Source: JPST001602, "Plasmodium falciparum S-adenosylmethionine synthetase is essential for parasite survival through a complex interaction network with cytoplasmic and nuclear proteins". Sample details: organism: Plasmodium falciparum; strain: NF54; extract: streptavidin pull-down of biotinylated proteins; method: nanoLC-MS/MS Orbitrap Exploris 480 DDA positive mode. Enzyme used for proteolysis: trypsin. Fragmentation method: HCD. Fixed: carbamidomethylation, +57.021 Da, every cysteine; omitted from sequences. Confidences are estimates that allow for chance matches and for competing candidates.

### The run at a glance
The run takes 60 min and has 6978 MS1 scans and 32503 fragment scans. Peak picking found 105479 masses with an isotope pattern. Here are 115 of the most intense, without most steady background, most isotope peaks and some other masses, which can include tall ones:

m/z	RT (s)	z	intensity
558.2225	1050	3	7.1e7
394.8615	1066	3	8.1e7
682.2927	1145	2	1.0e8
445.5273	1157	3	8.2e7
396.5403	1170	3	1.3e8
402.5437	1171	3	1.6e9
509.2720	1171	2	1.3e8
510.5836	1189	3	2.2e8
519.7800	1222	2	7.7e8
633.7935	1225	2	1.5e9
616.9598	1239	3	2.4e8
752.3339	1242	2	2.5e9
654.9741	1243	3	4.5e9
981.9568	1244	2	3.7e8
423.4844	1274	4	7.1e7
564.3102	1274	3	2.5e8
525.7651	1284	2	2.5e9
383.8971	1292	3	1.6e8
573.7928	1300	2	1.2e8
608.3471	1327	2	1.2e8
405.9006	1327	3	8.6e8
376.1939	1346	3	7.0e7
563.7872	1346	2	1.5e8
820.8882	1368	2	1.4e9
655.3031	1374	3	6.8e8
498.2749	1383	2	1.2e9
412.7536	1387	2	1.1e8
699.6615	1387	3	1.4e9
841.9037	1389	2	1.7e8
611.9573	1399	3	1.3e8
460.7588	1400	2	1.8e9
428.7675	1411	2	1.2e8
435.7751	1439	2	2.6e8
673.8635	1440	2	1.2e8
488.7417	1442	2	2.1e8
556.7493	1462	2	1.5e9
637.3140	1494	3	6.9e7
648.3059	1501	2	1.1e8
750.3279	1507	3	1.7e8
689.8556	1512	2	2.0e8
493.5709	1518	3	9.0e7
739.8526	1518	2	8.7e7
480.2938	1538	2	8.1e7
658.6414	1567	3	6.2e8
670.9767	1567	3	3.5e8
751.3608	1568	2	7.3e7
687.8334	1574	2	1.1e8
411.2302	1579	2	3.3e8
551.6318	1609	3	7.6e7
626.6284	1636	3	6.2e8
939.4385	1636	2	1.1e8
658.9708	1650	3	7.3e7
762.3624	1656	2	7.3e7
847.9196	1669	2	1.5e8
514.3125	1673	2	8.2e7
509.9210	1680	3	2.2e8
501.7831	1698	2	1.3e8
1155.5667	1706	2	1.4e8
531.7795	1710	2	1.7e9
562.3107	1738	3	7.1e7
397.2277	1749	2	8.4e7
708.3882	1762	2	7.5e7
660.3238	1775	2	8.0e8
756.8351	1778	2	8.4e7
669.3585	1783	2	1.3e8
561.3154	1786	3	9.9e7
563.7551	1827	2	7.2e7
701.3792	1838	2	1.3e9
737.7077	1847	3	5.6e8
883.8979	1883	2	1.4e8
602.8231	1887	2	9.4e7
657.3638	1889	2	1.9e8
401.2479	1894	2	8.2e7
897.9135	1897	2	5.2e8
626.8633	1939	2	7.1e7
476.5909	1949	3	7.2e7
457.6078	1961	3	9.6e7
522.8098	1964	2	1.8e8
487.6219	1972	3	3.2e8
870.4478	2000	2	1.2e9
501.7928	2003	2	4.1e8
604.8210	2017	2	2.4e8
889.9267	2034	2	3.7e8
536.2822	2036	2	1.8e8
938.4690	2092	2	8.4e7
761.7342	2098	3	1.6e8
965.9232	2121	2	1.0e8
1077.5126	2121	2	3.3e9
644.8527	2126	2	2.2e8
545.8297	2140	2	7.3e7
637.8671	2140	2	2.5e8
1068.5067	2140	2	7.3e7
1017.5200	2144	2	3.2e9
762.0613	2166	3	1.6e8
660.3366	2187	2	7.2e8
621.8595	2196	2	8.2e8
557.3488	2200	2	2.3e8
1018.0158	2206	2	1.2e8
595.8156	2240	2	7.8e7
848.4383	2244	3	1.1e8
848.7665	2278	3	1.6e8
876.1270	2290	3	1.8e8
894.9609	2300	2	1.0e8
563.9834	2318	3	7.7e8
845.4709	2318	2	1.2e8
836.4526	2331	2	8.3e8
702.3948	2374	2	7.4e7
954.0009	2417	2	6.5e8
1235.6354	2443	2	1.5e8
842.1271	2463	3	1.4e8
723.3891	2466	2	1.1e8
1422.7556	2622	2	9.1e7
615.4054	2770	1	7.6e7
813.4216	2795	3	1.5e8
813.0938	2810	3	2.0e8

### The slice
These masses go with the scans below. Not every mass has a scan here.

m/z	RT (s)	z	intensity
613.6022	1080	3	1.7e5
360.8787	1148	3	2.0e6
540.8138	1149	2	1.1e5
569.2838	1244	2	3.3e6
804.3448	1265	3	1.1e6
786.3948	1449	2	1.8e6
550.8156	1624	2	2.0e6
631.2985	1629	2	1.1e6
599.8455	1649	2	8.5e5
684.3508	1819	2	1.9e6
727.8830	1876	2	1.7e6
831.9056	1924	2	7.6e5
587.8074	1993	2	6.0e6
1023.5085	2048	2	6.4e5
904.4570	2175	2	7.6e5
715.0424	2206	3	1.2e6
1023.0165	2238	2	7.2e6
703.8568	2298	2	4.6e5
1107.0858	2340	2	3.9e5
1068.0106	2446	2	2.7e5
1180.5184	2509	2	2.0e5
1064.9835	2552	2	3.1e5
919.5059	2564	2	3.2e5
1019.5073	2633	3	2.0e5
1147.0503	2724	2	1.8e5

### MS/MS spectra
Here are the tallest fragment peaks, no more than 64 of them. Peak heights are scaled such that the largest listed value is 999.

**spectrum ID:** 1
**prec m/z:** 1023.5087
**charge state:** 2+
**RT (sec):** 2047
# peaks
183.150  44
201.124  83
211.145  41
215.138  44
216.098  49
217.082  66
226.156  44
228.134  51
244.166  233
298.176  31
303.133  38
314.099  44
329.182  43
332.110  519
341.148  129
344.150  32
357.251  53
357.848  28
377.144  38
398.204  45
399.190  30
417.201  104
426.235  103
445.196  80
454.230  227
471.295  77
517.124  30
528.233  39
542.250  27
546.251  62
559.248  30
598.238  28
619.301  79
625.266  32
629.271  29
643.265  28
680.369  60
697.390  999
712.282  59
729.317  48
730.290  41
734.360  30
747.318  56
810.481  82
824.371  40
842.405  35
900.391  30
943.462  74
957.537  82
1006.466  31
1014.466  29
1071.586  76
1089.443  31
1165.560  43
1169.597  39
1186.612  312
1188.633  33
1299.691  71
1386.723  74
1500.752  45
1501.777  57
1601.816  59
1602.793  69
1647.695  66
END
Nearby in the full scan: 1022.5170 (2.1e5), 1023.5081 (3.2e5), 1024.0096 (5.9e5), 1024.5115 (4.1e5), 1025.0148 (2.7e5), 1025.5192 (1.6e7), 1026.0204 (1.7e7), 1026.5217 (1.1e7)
Peak annotations:
244.17 y2
357.25 y3
471.30 y4
697.39 y6
810.48 y7
957.54 y8
1071.59 y9
1186.61 y10
1299.69 y11
1386.72 y12
1601.82 y14
217.08 b2
332.11 b3
445.20 b4
747.32 b7
226.16 y2-H2O
680.37 y6-NH3
1169.60 y10-NH3
314.10 b3-H2O
528.23 b5-H2O
643.27 b6-NH3
729.32 b7-H2O
730.29 b7-NH3
417.20 a4
183.15 internal IP-CO
201.12 internal SI
211.15 internal IP
215.14 internal IT
216.10 internal TN
228.13 internal NL
303.13 internal TNS
329.18 internal ITN
341.15 internal PEN
377.14 internal N(deam)NF
454.23 internal IPEN
Interpretation: TDDITNSIN(deam)NFIPENLPK (very likely); else TDDITNSINN(deam)FIPENLPK (long shot)

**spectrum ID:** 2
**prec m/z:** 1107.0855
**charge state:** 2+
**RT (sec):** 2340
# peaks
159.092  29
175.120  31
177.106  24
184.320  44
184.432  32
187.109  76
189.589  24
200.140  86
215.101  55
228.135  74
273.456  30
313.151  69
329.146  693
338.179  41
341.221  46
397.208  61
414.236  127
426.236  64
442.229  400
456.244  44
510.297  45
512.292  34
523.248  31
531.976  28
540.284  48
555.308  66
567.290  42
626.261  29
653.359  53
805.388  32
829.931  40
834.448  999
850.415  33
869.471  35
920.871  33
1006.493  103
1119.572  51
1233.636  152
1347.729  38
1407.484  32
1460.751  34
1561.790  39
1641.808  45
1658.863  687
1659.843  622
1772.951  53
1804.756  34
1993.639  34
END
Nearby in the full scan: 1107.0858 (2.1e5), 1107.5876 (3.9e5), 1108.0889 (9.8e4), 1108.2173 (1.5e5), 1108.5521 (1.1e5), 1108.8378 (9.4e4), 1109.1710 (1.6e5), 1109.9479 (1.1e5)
Peak annotations:
175.12 y1
338.18 y2
567.29 y4
834.45 y7
1006.49 y9
1119.57 y10
1233.64 y11
1460.75 y13
1561.79 y14
1658.86 y15
829.93 y15 2+
215.10 b2
329.15 b3
442.23 b4
555.31 b5
1641.81 y15-NH3
850.42 b8-NH3
187.11 a2
414.24 a4
200.14 internal NL-CO
228.14 internal NL
313.15 internal PTN
341.22 internal NLL
426.24 internal LPTN
653.36 internal PTNINI
Interpretation: DVNLLPTNINIGDPGITQYR (near certain)

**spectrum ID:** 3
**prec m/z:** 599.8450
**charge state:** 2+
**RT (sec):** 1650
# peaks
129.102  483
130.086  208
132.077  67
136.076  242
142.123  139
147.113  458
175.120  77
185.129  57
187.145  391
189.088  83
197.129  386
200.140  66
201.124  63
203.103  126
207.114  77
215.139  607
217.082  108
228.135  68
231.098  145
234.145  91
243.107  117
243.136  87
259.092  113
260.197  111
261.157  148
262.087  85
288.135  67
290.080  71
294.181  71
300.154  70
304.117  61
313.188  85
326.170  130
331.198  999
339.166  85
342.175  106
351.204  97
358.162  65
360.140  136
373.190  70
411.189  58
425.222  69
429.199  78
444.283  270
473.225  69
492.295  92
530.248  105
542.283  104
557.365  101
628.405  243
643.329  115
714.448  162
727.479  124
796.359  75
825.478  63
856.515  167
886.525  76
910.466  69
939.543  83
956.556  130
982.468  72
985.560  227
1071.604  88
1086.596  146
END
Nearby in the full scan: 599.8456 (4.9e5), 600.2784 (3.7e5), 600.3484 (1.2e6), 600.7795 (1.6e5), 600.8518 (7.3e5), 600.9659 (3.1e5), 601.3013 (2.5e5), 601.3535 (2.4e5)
Peak annotations:
147.11 y1
260.20 y2
714.45 y6
956.56 y8
243.14 b2
129.10 y1-H2O
130.09 y1-NH3
825.48 y7-NH3
339.17 b3-H2O
215.14 a2
Interpretation: EINQINNIIK (very likely)

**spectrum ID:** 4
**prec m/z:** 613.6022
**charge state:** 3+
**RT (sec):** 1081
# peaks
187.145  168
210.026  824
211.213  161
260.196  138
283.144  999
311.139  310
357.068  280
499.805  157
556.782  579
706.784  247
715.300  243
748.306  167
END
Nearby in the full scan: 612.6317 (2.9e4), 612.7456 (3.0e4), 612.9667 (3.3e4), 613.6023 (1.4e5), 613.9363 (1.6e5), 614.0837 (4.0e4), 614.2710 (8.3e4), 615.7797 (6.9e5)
Peak annotations:
715.30 y12 2+
311.14 b2
706.78 y12-NH3 2+
283.14 a2
Interpretation: FYVDTNNNNHNNNMK (toss-up)

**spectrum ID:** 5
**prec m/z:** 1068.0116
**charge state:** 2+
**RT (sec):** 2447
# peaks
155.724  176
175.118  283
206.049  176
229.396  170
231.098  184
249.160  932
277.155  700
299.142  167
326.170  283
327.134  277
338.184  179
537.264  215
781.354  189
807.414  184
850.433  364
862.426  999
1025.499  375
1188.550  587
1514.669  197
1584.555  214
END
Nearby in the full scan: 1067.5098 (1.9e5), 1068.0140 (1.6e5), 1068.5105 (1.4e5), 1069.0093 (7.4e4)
Peak annotations:
537.26 y4
862.43 y7
1025.50 y8
1188.55 y9
1514.67 y11
277.16 b2
249.16 a2
231.10 internal TE
326.17 internal PDI
327.13 internal YY
Interpretation: YLLTEYYYYPDIFNEK selected as M+1 (very likely)

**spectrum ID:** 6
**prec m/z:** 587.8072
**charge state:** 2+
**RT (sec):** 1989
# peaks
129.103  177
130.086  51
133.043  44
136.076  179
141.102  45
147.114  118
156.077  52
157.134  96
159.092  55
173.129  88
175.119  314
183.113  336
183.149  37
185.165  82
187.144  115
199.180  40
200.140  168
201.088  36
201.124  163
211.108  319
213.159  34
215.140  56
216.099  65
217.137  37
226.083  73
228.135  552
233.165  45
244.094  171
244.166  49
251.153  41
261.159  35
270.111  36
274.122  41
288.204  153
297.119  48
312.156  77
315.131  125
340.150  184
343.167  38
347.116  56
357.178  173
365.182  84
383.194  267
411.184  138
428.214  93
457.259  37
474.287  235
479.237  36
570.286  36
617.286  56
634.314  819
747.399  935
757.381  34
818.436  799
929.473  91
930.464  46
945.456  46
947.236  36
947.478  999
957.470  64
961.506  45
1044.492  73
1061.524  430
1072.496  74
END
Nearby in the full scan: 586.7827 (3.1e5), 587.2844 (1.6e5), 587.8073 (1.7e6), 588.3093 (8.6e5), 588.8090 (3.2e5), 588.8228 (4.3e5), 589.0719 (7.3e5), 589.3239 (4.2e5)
Peak annotations:
175.12 y1
288.20 y2
474.29 y3
634.31 y4
747.40 y5
818.44 y6
947.48 y7
1061.52 y8
228.14 b2
357.18 b3
428.21 b4
457.26 y3-NH3
617.29 y4-NH3
929.47 y7-H2O
1044.49 y8-NH3
211.11 b2-NH3
340.15 b3-NH3
411.18 b4-NH3
200.14 a2
201.09 internal EA
216.10 internal NE-CO
226.08 internal NE-H2O
244.09 internal NE
274.12 internal LC
297.12 internal NEA-H2O
315.13 internal NEA
347.12 internal CW
133.04 immonium C(cam)
159.09 immonium W
Interpretation: LNEALCWLR (near certain)

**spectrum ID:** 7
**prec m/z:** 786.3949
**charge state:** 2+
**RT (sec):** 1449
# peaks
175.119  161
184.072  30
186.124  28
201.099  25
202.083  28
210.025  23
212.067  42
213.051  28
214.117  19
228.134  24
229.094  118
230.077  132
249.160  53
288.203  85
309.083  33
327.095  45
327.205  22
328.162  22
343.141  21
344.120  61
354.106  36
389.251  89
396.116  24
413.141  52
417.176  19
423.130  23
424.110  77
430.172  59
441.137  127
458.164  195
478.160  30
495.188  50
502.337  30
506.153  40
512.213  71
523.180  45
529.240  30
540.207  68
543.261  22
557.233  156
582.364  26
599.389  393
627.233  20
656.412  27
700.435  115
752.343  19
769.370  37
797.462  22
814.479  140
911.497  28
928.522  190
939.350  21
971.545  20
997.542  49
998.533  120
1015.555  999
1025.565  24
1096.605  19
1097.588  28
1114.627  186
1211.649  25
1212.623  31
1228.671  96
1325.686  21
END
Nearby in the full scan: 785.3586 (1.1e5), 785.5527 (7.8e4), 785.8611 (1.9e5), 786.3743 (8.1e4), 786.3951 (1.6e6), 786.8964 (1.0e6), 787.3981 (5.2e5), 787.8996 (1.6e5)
Peak annotations:
175.12 y1
288.20 y2
389.25 y3
502.34 y4
599.39 y5
700.44 y6
814.48 y7
928.52 y8
1015.56 y9
1114.63 y10
1228.67 y11
230.08 b2
344.12 b3
458.16 b4
557.23 b5
582.36 y5-NH3
911.50 y8-NH3
997.54 y9-H2O
998.53 y9-NH3
1096.61 y10-H2O
1097.59 y10-NH3
1211.65 y11-NH3
1325.69 y12-NH3
212.07 b2-H2O
213.05 b2-NH3
327.10 b3-NH3
441.14 b4-NH3
540.21 b5-NH3
627.23 b6-NH3
202.08 a2
430.17 a4
529.24 a5
186.12 internal NV-CO
201.10 internal NN-CO
214.12 internal NV
229.09 internal NN
328.16 internal NNV
417.18 internal SNNT
Interpretation: DNNNVSNNTPLTIR (near certain)

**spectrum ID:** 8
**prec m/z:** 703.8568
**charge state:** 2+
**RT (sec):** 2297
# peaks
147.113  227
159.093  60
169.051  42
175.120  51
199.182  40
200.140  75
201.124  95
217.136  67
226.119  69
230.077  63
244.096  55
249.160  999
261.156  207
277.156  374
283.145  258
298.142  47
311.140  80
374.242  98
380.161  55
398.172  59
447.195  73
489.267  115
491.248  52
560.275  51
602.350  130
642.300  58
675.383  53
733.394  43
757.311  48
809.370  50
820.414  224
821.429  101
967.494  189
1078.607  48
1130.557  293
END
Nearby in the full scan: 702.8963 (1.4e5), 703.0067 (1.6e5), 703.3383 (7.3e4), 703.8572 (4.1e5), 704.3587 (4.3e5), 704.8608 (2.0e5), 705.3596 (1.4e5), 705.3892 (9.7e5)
Peak annotations:
147.11 y1
261.16 y2
374.24 y3
489.27 y4
602.35 y5
733.39 y6
967.49 y8
1130.56 y9
277.16 b2
249.16 a2
283.15 internal YF-CO
311.14 internal YF
380.16 internal YFS-H2O
398.17 internal YFS
447.20 internal SMID
Interpretation: YIYFSMIDLNK (near certain)

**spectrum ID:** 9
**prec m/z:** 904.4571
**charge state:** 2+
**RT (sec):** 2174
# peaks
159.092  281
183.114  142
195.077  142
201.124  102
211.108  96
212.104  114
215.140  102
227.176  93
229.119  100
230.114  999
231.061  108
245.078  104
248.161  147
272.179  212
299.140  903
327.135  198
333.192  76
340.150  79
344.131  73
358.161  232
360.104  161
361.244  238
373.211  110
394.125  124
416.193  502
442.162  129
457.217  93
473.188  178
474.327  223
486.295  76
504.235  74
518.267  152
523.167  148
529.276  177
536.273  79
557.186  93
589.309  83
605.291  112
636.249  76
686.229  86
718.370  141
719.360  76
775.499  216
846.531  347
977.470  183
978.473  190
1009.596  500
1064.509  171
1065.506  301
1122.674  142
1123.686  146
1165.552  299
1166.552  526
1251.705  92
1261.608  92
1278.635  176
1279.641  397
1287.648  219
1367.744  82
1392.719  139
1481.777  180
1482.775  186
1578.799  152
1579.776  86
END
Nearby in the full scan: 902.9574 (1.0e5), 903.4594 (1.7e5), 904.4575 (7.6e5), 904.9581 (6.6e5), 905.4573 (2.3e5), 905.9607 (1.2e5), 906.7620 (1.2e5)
Peak annotations:
248.16 y2
361.24 y3
474.33 y4
775.50 y7
846.53 y8
1009.60 y9
1122.67 y10
1251.71 y11
1481.78 y13
327.14 b2
442.16 b3
557.19 b4
686.23 b5
299.14 a2
340.15 internal DEL-H2O
358.16 internal DEL
360.10 internal DDE
373.21 internal ASTI
394.13 internal YDD
473.19 internal DDEL
523.17 internal YDDE
1123.69 y10 13C
1482.78 y13 13C
Interpretation: YYDDELYASTIILTK (near certain)

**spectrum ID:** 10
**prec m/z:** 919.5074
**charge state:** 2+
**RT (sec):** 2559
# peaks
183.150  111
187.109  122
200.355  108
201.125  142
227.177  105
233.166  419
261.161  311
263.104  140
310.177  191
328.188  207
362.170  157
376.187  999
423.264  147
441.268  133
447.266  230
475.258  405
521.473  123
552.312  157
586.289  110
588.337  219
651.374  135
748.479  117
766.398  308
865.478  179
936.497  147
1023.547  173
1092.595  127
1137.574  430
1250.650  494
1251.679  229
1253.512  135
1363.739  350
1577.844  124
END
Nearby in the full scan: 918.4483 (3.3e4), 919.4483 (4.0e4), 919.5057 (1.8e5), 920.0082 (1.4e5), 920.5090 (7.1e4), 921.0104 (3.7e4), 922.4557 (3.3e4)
Peak annotations:
310.18 y2
423.26 y3
552.31 y4
651.37 y5
766.40 y6
865.48 y7
936.50 y8
1023.55 y9
1137.57 y10
1250.65 y11
1363.74 y12
1577.84 y14
261.16 b2
376.19 b3
475.26 b4
588.34 b5
233.17 a2
227.18 internal II
263.10 internal FD
328.19 internal DVI
362.17 internal FDV
441.27 internal DVII
Interpretation: LFDVIINSAVDVEIYK (near certain)

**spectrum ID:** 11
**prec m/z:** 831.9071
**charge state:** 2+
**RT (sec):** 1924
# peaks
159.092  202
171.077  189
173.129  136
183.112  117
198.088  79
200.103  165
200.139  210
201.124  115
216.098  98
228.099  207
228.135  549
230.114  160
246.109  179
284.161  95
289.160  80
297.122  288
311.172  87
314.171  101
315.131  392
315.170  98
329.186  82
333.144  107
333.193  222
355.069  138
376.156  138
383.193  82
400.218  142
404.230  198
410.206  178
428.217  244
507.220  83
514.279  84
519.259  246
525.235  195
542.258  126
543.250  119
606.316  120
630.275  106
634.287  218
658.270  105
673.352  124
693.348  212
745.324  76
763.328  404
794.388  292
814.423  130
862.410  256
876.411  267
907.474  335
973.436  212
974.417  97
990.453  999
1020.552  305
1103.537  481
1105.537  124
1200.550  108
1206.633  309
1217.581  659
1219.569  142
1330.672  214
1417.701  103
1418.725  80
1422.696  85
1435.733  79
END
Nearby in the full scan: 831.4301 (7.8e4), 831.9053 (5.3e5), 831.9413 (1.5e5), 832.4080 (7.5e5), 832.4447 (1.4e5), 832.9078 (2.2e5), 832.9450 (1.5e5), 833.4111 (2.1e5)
Peak annotations:
333.19 y2
404.23 y3
519.26 y4
634.29 y5
763.33 y6
876.41 y7
990.45 y8
1103.54 y9
1217.58 y10
1330.67 y11
1417.70 y12
246.11 b3
333.14 b4
673.35 b7
745.32 y6-H2O
973.44 y8-NH3
1200.55 y10-NH3
228.10 b3-H2O
315.13 b4-H2O
428.22 b5-H2O
542.26 b6-H2O
173.13 internal SL-CO
183.11 internal SL-H2O
200.14 internal LN-CO
201.12 internal SL
228.14 internal LN
159.09 immonium W
Interpretation: SGTSLNINIEDDAWK (near certain)

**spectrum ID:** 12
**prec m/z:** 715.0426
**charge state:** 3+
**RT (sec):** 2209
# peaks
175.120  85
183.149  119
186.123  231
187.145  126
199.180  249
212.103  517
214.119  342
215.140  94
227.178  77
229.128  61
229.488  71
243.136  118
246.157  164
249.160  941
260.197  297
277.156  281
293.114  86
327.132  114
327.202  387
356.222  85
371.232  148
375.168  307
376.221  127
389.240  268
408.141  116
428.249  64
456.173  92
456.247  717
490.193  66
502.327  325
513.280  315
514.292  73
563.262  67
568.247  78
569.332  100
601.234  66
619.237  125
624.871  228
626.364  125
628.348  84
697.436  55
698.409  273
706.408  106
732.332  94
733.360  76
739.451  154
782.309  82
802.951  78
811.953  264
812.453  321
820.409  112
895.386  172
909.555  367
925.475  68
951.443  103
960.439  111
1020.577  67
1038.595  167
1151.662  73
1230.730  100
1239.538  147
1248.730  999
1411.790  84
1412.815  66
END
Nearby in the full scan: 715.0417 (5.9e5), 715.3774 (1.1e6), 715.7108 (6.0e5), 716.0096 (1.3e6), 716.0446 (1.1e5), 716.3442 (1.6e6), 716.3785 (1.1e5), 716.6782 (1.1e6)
Peak annotations:
376.22 y3
513.28 y4
626.36 y5
739.45 y6
909.56 y8
1038.60 y9
1248.73 y11
624.87 y11 2+
1411.79 y12
706.41 y12 2+
811.95 y14 2+
277.16 b2
732.33 b6
895.39 b7
1020.58 y9-H2O
1230.73 y11-H2O
802.95 y14-H2O 2+
925.48 y16-NH3 2+
249.16 a2
327.13 internal DPN
375.17 internal PNY
408.14 internal YED
456.17 internal EDPN
490.19 internal DPNY
812.45 y14 2+ 13C
Interpretation: IYEDPNYPLEGLLIHTQK (near certain)

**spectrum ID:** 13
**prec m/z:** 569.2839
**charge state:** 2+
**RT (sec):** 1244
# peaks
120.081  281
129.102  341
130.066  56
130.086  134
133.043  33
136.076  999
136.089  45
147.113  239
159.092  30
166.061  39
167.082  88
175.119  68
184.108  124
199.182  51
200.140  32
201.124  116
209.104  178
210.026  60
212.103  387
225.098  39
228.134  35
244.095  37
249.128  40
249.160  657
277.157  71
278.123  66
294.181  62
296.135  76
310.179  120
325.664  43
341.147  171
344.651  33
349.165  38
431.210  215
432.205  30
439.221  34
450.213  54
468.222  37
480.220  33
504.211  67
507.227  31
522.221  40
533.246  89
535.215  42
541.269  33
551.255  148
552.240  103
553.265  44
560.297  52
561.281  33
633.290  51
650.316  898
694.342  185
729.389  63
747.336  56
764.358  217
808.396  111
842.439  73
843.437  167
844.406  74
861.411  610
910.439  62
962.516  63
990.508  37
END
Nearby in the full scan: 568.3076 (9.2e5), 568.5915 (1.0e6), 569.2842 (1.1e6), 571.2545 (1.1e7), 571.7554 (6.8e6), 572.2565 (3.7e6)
Peak annotations:
147.11 y1
310.18 y2
439.22 y3
553.27 y4
650.32 y5
325.66 y5 2+
764.36 y6
861.41 y7
431.21 y7 2+
277.16 b2
129.10 y1-H2O
130.09 y1-NH3
633.29 y5-NH3
747.34 y6-NH3
249.16 a2
184.11 internal PN-CO
212.10 internal PN
244.10 internal NE
341.15 internal PNE
504.21 internal PNEY
552.24 internal PNPNE
136.08 immonium Y
Interpretation: LYPNPNEYK (near certain)

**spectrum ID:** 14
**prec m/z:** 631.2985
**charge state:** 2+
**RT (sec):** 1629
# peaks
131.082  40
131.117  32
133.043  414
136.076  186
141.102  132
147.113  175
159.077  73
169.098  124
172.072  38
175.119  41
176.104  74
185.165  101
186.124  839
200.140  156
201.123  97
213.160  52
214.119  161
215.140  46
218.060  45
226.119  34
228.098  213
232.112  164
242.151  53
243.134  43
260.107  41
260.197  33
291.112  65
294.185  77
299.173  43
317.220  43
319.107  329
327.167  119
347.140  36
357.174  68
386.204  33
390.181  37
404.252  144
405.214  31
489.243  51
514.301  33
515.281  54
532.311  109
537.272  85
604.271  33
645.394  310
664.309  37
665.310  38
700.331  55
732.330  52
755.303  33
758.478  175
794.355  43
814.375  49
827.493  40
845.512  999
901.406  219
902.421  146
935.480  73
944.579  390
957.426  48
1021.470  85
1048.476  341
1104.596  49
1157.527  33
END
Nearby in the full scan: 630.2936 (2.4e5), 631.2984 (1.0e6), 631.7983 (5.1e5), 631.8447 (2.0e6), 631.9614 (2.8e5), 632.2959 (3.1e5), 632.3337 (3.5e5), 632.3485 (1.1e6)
Peak annotations:
147.11 y1
294.19 y2
537.27 y4
700.33 y5
814.38 y6
901.41 y7
1048.48 y8
214.12 b2
405.21 y3-H2O
186.12 a2
136.08 immonium Y
Interpretation: NVFSNYNEFK (near certain)
Probable second peptide in the scan: TGCVSIIQSGLK/2 at m/z 631.85, with b2 159.08, y2 260.20, y3 317.22, b3 319.11, y4 404.25, y5 532.31, y6 645.39, y7 758.48, y8 845.51, y9 944.58

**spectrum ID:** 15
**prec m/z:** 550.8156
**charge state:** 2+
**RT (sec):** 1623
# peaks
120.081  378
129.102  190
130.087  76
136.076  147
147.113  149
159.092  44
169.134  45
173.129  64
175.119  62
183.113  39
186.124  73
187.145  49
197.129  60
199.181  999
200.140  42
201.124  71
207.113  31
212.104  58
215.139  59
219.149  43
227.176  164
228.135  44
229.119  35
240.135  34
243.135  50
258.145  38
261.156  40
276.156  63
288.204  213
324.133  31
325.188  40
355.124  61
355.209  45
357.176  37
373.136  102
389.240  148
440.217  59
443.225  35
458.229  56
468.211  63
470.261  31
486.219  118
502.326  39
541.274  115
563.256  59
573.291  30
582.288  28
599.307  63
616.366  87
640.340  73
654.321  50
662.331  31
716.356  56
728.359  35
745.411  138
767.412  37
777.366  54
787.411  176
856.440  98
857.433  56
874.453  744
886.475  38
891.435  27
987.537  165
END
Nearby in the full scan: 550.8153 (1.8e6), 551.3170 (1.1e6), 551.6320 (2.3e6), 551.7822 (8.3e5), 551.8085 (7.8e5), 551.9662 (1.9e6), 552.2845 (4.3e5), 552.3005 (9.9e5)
Peak annotations:
147.11 y1
276.16 y2
389.24 y3
502.33 y4
616.37 y5
745.41 y6
874.45 y7
987.54 y8
227.18 b2
599.31 b5
129.10 y1-H2O
130.09 y1-NH3
258.15 y2-H2O
856.44 y7-H2O
857.43 y7-NH3
199.18 a2
200.14 internal NI-CO
215.14 internal IE-CO
228.14 internal NI
243.14 internal IE
355.12 internal EEN-H2O
357.18 internal ENI
373.14 internal EEN
470.26 internal ENIL
486.22 internal IEEN
Interpretation: LIEENILEK (near certain)
Probable second peptide in the scan: LSNQPNLVFVGEHAK/3 at m/z 551.63, with b2 201.12, y3 355.21, b4 443.23, y5 541.27, y6 640.34, b6 654.32, y7 787.41, y8 886.48

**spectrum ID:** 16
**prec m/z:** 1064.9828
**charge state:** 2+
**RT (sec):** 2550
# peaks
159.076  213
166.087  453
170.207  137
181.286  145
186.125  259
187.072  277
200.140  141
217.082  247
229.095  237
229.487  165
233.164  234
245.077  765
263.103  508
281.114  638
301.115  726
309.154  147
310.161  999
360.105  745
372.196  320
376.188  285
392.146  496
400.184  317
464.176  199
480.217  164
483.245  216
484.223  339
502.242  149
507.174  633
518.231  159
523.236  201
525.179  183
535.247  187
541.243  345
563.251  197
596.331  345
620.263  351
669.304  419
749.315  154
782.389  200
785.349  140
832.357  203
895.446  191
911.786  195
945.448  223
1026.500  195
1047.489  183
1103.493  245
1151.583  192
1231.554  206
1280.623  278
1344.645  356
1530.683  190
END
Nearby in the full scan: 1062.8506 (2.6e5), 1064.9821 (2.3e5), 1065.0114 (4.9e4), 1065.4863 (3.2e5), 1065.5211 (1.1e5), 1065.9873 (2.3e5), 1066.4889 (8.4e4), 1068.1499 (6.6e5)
Peak annotations: no assignments
Interpretation: no confident match

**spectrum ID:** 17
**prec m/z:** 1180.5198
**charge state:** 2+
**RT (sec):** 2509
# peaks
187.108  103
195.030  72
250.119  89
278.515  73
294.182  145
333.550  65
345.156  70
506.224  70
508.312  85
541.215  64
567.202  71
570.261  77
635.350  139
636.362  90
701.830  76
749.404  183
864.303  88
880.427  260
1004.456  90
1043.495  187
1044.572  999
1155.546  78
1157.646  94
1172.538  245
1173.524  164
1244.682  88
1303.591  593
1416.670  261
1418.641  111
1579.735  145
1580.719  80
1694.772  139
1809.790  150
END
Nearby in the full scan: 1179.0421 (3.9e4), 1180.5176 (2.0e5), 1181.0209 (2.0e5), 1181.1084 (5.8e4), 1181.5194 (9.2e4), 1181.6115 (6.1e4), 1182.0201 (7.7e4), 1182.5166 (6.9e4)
Peak annotations:
294.18 y2
635.35 y5
749.40 y6
880.43 y7
1043.50 y8
1172.54 y9
1303.59 y10
1416.67 y11
1579.74 y12
1694.77 y13
1809.79 y14
187.11 b2
Interpretation: VSSNYDDYIMEYMNNNLFK (near certain)

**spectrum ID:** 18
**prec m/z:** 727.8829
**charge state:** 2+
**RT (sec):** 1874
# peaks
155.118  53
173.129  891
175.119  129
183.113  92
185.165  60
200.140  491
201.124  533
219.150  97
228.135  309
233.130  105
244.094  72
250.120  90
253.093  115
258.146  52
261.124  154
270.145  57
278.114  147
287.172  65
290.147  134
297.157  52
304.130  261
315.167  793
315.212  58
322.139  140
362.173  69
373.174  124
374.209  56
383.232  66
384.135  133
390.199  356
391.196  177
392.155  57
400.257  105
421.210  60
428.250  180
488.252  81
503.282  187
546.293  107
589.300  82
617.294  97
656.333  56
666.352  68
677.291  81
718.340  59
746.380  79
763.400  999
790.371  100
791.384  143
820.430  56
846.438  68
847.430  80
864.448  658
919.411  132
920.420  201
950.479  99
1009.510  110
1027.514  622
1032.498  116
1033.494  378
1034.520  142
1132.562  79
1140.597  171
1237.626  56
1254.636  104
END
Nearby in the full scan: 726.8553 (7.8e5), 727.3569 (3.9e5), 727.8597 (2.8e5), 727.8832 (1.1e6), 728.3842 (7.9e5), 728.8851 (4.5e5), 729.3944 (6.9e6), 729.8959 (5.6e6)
Peak annotations:
390.20 y3
503.28 y4
666.35 y5
763.40 y6
864.45 y7
1027.51 y8
1140.60 y9
1254.64 y10
201.12 b2
315.17 b3
428.25 b4
258.15 y2-H2O
373.17 y3-NH3
746.38 y6-NH3
846.44 y7-H2O
1009.51 y8-H2O
183.11 b2-H2O
297.16 b3-H2O
173.13 a2
287.17 a3
400.26 a4
200.14 internal LN-CO
228.14 internal LN
233.13 internal PY-CO
244.09 internal NE
261.12 internal PY
362.17 internal YTP
374.21 internal PYI
391.20 internal NLY
488.25 internal PYIN
617.29 internal PYINE
Interpretation: SLNLYTPYINEK (near certain)
Probable second peptide in the scan: SSFVLELNASDDR/2 at m/z 726.85, with y1 175.12, y2 290.15, b3 322.14, b4 421.21, y7 790.37, y8 919.41, y9 1032.50

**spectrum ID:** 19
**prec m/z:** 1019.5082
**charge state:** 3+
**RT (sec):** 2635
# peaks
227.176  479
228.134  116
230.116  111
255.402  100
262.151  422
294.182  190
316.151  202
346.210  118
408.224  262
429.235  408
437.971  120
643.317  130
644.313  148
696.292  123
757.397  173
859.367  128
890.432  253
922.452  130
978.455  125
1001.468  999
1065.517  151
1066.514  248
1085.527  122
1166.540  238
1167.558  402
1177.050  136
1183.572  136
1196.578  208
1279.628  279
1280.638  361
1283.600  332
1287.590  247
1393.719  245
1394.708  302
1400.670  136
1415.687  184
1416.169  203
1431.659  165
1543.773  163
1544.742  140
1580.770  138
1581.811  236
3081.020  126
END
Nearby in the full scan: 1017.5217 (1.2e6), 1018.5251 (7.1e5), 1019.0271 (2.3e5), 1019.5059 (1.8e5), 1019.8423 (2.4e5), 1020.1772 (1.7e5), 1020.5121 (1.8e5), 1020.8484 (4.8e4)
Peak annotations:
294.18 y2
408.22 y3
1196.58 y10
1283.60 y11
1543.77 y13
1415.69 y24 2+
227.18 b2
429.24 b4
1287.59 b11
1400.67 b12
1065.52 y9-NH3
1167.56 y20-H2O 2+
922.45 b16-NH3 2+
316.15 internal LSD
Interpretation: LLSDIYSNEDHLLLFSNNANDFLNFK (very likely)

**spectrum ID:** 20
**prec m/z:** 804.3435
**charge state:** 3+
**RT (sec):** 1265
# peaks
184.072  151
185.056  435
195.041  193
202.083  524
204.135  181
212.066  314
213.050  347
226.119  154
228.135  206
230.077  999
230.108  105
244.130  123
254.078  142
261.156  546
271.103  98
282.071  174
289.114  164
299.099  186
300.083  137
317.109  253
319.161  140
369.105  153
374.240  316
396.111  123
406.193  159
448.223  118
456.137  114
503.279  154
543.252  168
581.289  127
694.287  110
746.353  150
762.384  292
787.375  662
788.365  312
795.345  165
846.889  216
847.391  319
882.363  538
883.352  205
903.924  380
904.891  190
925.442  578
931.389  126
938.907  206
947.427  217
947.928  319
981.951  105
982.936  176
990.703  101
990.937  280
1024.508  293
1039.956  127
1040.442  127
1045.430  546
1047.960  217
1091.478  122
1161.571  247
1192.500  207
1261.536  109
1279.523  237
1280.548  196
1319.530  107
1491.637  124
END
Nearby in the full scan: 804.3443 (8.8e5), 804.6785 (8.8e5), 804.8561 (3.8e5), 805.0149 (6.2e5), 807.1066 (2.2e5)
Peak annotations:
261.16 y2
374.24 y3
503.28 y4
762.38 y6
925.44 y7
1024.51 y8
1161.57 y9
581.29 y9 2+
746.35 y12 2+
846.89 y14 2+
947.43 y16 2+
990.94 y17 2+
1047.96 y18 2+
1091.48 y19 2+
230.08 b2
317.11 b3
244.13 y2-NH3
938.91 y16-NH3 2+
212.07 b2-H2O
213.05 b2-NH3
299.10 b3-H2O
300.08 b3-NH3
202.08 a2
289.11 a3
228.14 internal LN
847.39 y14 2+ 13C
947.93 y16 2+ 13C
Interpretation: DNSNSSNSNNSEHVYMQELNK (near certain)

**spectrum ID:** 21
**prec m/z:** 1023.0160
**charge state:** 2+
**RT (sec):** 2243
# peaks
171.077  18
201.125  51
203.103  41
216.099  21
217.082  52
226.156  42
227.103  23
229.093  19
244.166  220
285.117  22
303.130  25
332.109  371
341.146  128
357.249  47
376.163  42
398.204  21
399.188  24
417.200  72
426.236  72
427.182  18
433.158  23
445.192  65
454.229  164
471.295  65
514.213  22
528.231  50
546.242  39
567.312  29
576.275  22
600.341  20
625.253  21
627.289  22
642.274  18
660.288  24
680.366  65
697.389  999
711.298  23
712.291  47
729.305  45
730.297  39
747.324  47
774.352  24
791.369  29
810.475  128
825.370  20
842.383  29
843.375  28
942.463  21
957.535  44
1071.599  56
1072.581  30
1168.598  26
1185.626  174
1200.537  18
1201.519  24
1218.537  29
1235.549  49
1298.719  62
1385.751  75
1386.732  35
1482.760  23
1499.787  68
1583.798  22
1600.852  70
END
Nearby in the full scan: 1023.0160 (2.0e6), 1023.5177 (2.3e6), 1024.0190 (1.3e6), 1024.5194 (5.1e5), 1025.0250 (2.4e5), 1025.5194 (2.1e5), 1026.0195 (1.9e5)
Relative to scan 1, the neutral mass is about 0.99 Da lighter. Recurring here: that scan's b7, y2, y3, y4, y6, y7, y8 and y9. Moved by the same mass: that scan's y10 to 1185.63, y11 to 1298.72, y12 to 1385.75, y14 to 1600.85.
Peak annotations:
244.17 y2
357.25 y3
471.30 y4
600.34 y5
697.39 y6
810.48 y7
957.54 y8
1071.60 y9
1185.63 y10
1298.72 y11
1385.75 y12
1499.79 y13
1600.85 y14
217.08 b2
332.11 b3
445.19 b4
546.24 b5
660.29 b6
747.32 b7
1235.55 b11
226.16 y2-H2O
680.37 y6-NH3
1168.60 y10-NH3
1482.76 y13-NH3
1583.80 y14-NH3
427.18 b4-H2O
528.23 b5-H2O
642.27 b6-H2O
729.31 b7-H2O
730.30 b7-NH3
842.38 b8-H2O
843.38 b8-NH3
1218.54 b11-NH3
417.20 a4
201.13 internal SI
216.10 internal TN
227.10 internal PE
229.09 internal NN
285.12 internal TNS-H2O
303.13 internal TNS
341.15 internal PEN
376.16 internal NNF
454.23 internal IPEN
Interpretation: TDDITNSINNFIPENLPK (near certain)

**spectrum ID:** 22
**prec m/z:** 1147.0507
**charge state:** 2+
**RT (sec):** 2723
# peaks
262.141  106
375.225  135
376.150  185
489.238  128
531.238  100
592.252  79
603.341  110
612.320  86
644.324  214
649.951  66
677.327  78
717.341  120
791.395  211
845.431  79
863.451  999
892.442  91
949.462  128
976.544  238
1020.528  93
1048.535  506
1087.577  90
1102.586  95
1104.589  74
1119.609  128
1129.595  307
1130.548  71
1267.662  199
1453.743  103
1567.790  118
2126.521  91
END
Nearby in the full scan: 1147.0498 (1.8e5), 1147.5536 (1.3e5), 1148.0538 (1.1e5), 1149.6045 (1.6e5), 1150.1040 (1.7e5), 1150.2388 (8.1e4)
Peak annotations:
262.14 y2
375.23 y3
603.34 y5
863.45 y7
976.54 y8
1104.59 y9
1267.66 y10
1453.74 y11
1567.79 y12
1087.58 y9-NH3
376.15 internal PYD
489.24 internal IPYD
592.25 internal NWYQ
Interpretation: TSSFMTANWYQIPYDILDK (near certain)

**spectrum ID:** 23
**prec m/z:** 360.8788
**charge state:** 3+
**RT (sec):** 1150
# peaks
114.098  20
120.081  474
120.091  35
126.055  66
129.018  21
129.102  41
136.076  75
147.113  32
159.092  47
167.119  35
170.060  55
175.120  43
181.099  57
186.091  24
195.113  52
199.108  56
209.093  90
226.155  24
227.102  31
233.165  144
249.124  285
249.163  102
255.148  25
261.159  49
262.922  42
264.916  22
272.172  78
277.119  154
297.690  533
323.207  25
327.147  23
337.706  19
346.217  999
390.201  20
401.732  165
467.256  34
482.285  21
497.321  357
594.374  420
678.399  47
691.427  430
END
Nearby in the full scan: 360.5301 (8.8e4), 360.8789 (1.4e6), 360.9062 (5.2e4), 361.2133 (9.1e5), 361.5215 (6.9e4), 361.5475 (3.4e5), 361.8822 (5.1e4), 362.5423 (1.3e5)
Peak annotations:
175.12 y1
272.17 y2
497.32 y4
249.16 y4 2+
594.37 y5
297.69 y5 2+
691.43 y6
346.22 y6 2+
261.16 b2
390.20 b3
255.15 y2-NH3
337.71 y6-NH3 2+
401.73 y7-H2O 2+
233.17 a2
167.12 internal PP-CO
195.11 internal PP
199.11 internal EP-CO
209.09 internal EP-H2O
226.16 internal PK
227.10 internal EP
249.12 internal FE-CO
277.12 internal FE
323.21 internal PPK
120.08 immonium F
Interpretation: IFEPPPKPR (near certain)

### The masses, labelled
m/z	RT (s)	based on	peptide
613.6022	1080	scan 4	FYVDTNNNNHNNNMK (uncertain)
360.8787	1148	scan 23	IFEPPPKPR
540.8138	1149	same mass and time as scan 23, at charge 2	IFEPPPKPR
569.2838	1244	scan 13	LYPNPNEYK
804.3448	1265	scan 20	DNSNSSNSNNSEHVYMQELNK
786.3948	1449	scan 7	DNNNVSNNTPLTIR
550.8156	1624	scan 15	LIEENILEK
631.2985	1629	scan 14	NVFSNYNEFK
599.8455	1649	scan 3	EINQINNIIK
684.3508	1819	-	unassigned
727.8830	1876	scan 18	SLNLYTPYINEK
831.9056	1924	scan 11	SGTSLNINIEDDAWK
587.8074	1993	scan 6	LNEALCWLR
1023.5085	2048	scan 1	TDDITNSIN(deam)NFIPENLPK (site uncertain)
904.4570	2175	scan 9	YYDDELYASTIILTK
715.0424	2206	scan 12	IYEDPNYPLEGLLIHTQK
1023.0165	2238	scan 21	TDDITNSINNFIPENLPK
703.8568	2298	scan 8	YIYFSMIDLNK
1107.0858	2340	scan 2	DVNLLPTNINIGDPGITQYR
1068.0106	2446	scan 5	YLLTEYYYYPDIFNEK selected as M+1
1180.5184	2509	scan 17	VSSNYDDYIMEYMNNNLFK
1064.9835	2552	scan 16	unassigned
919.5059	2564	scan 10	LFDVIINSAVDVEIYK
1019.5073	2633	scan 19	LLSDIYSNEDHLLLFSNNANDFLNFK
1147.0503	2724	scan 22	TSSFMTANWYQIPYDILDK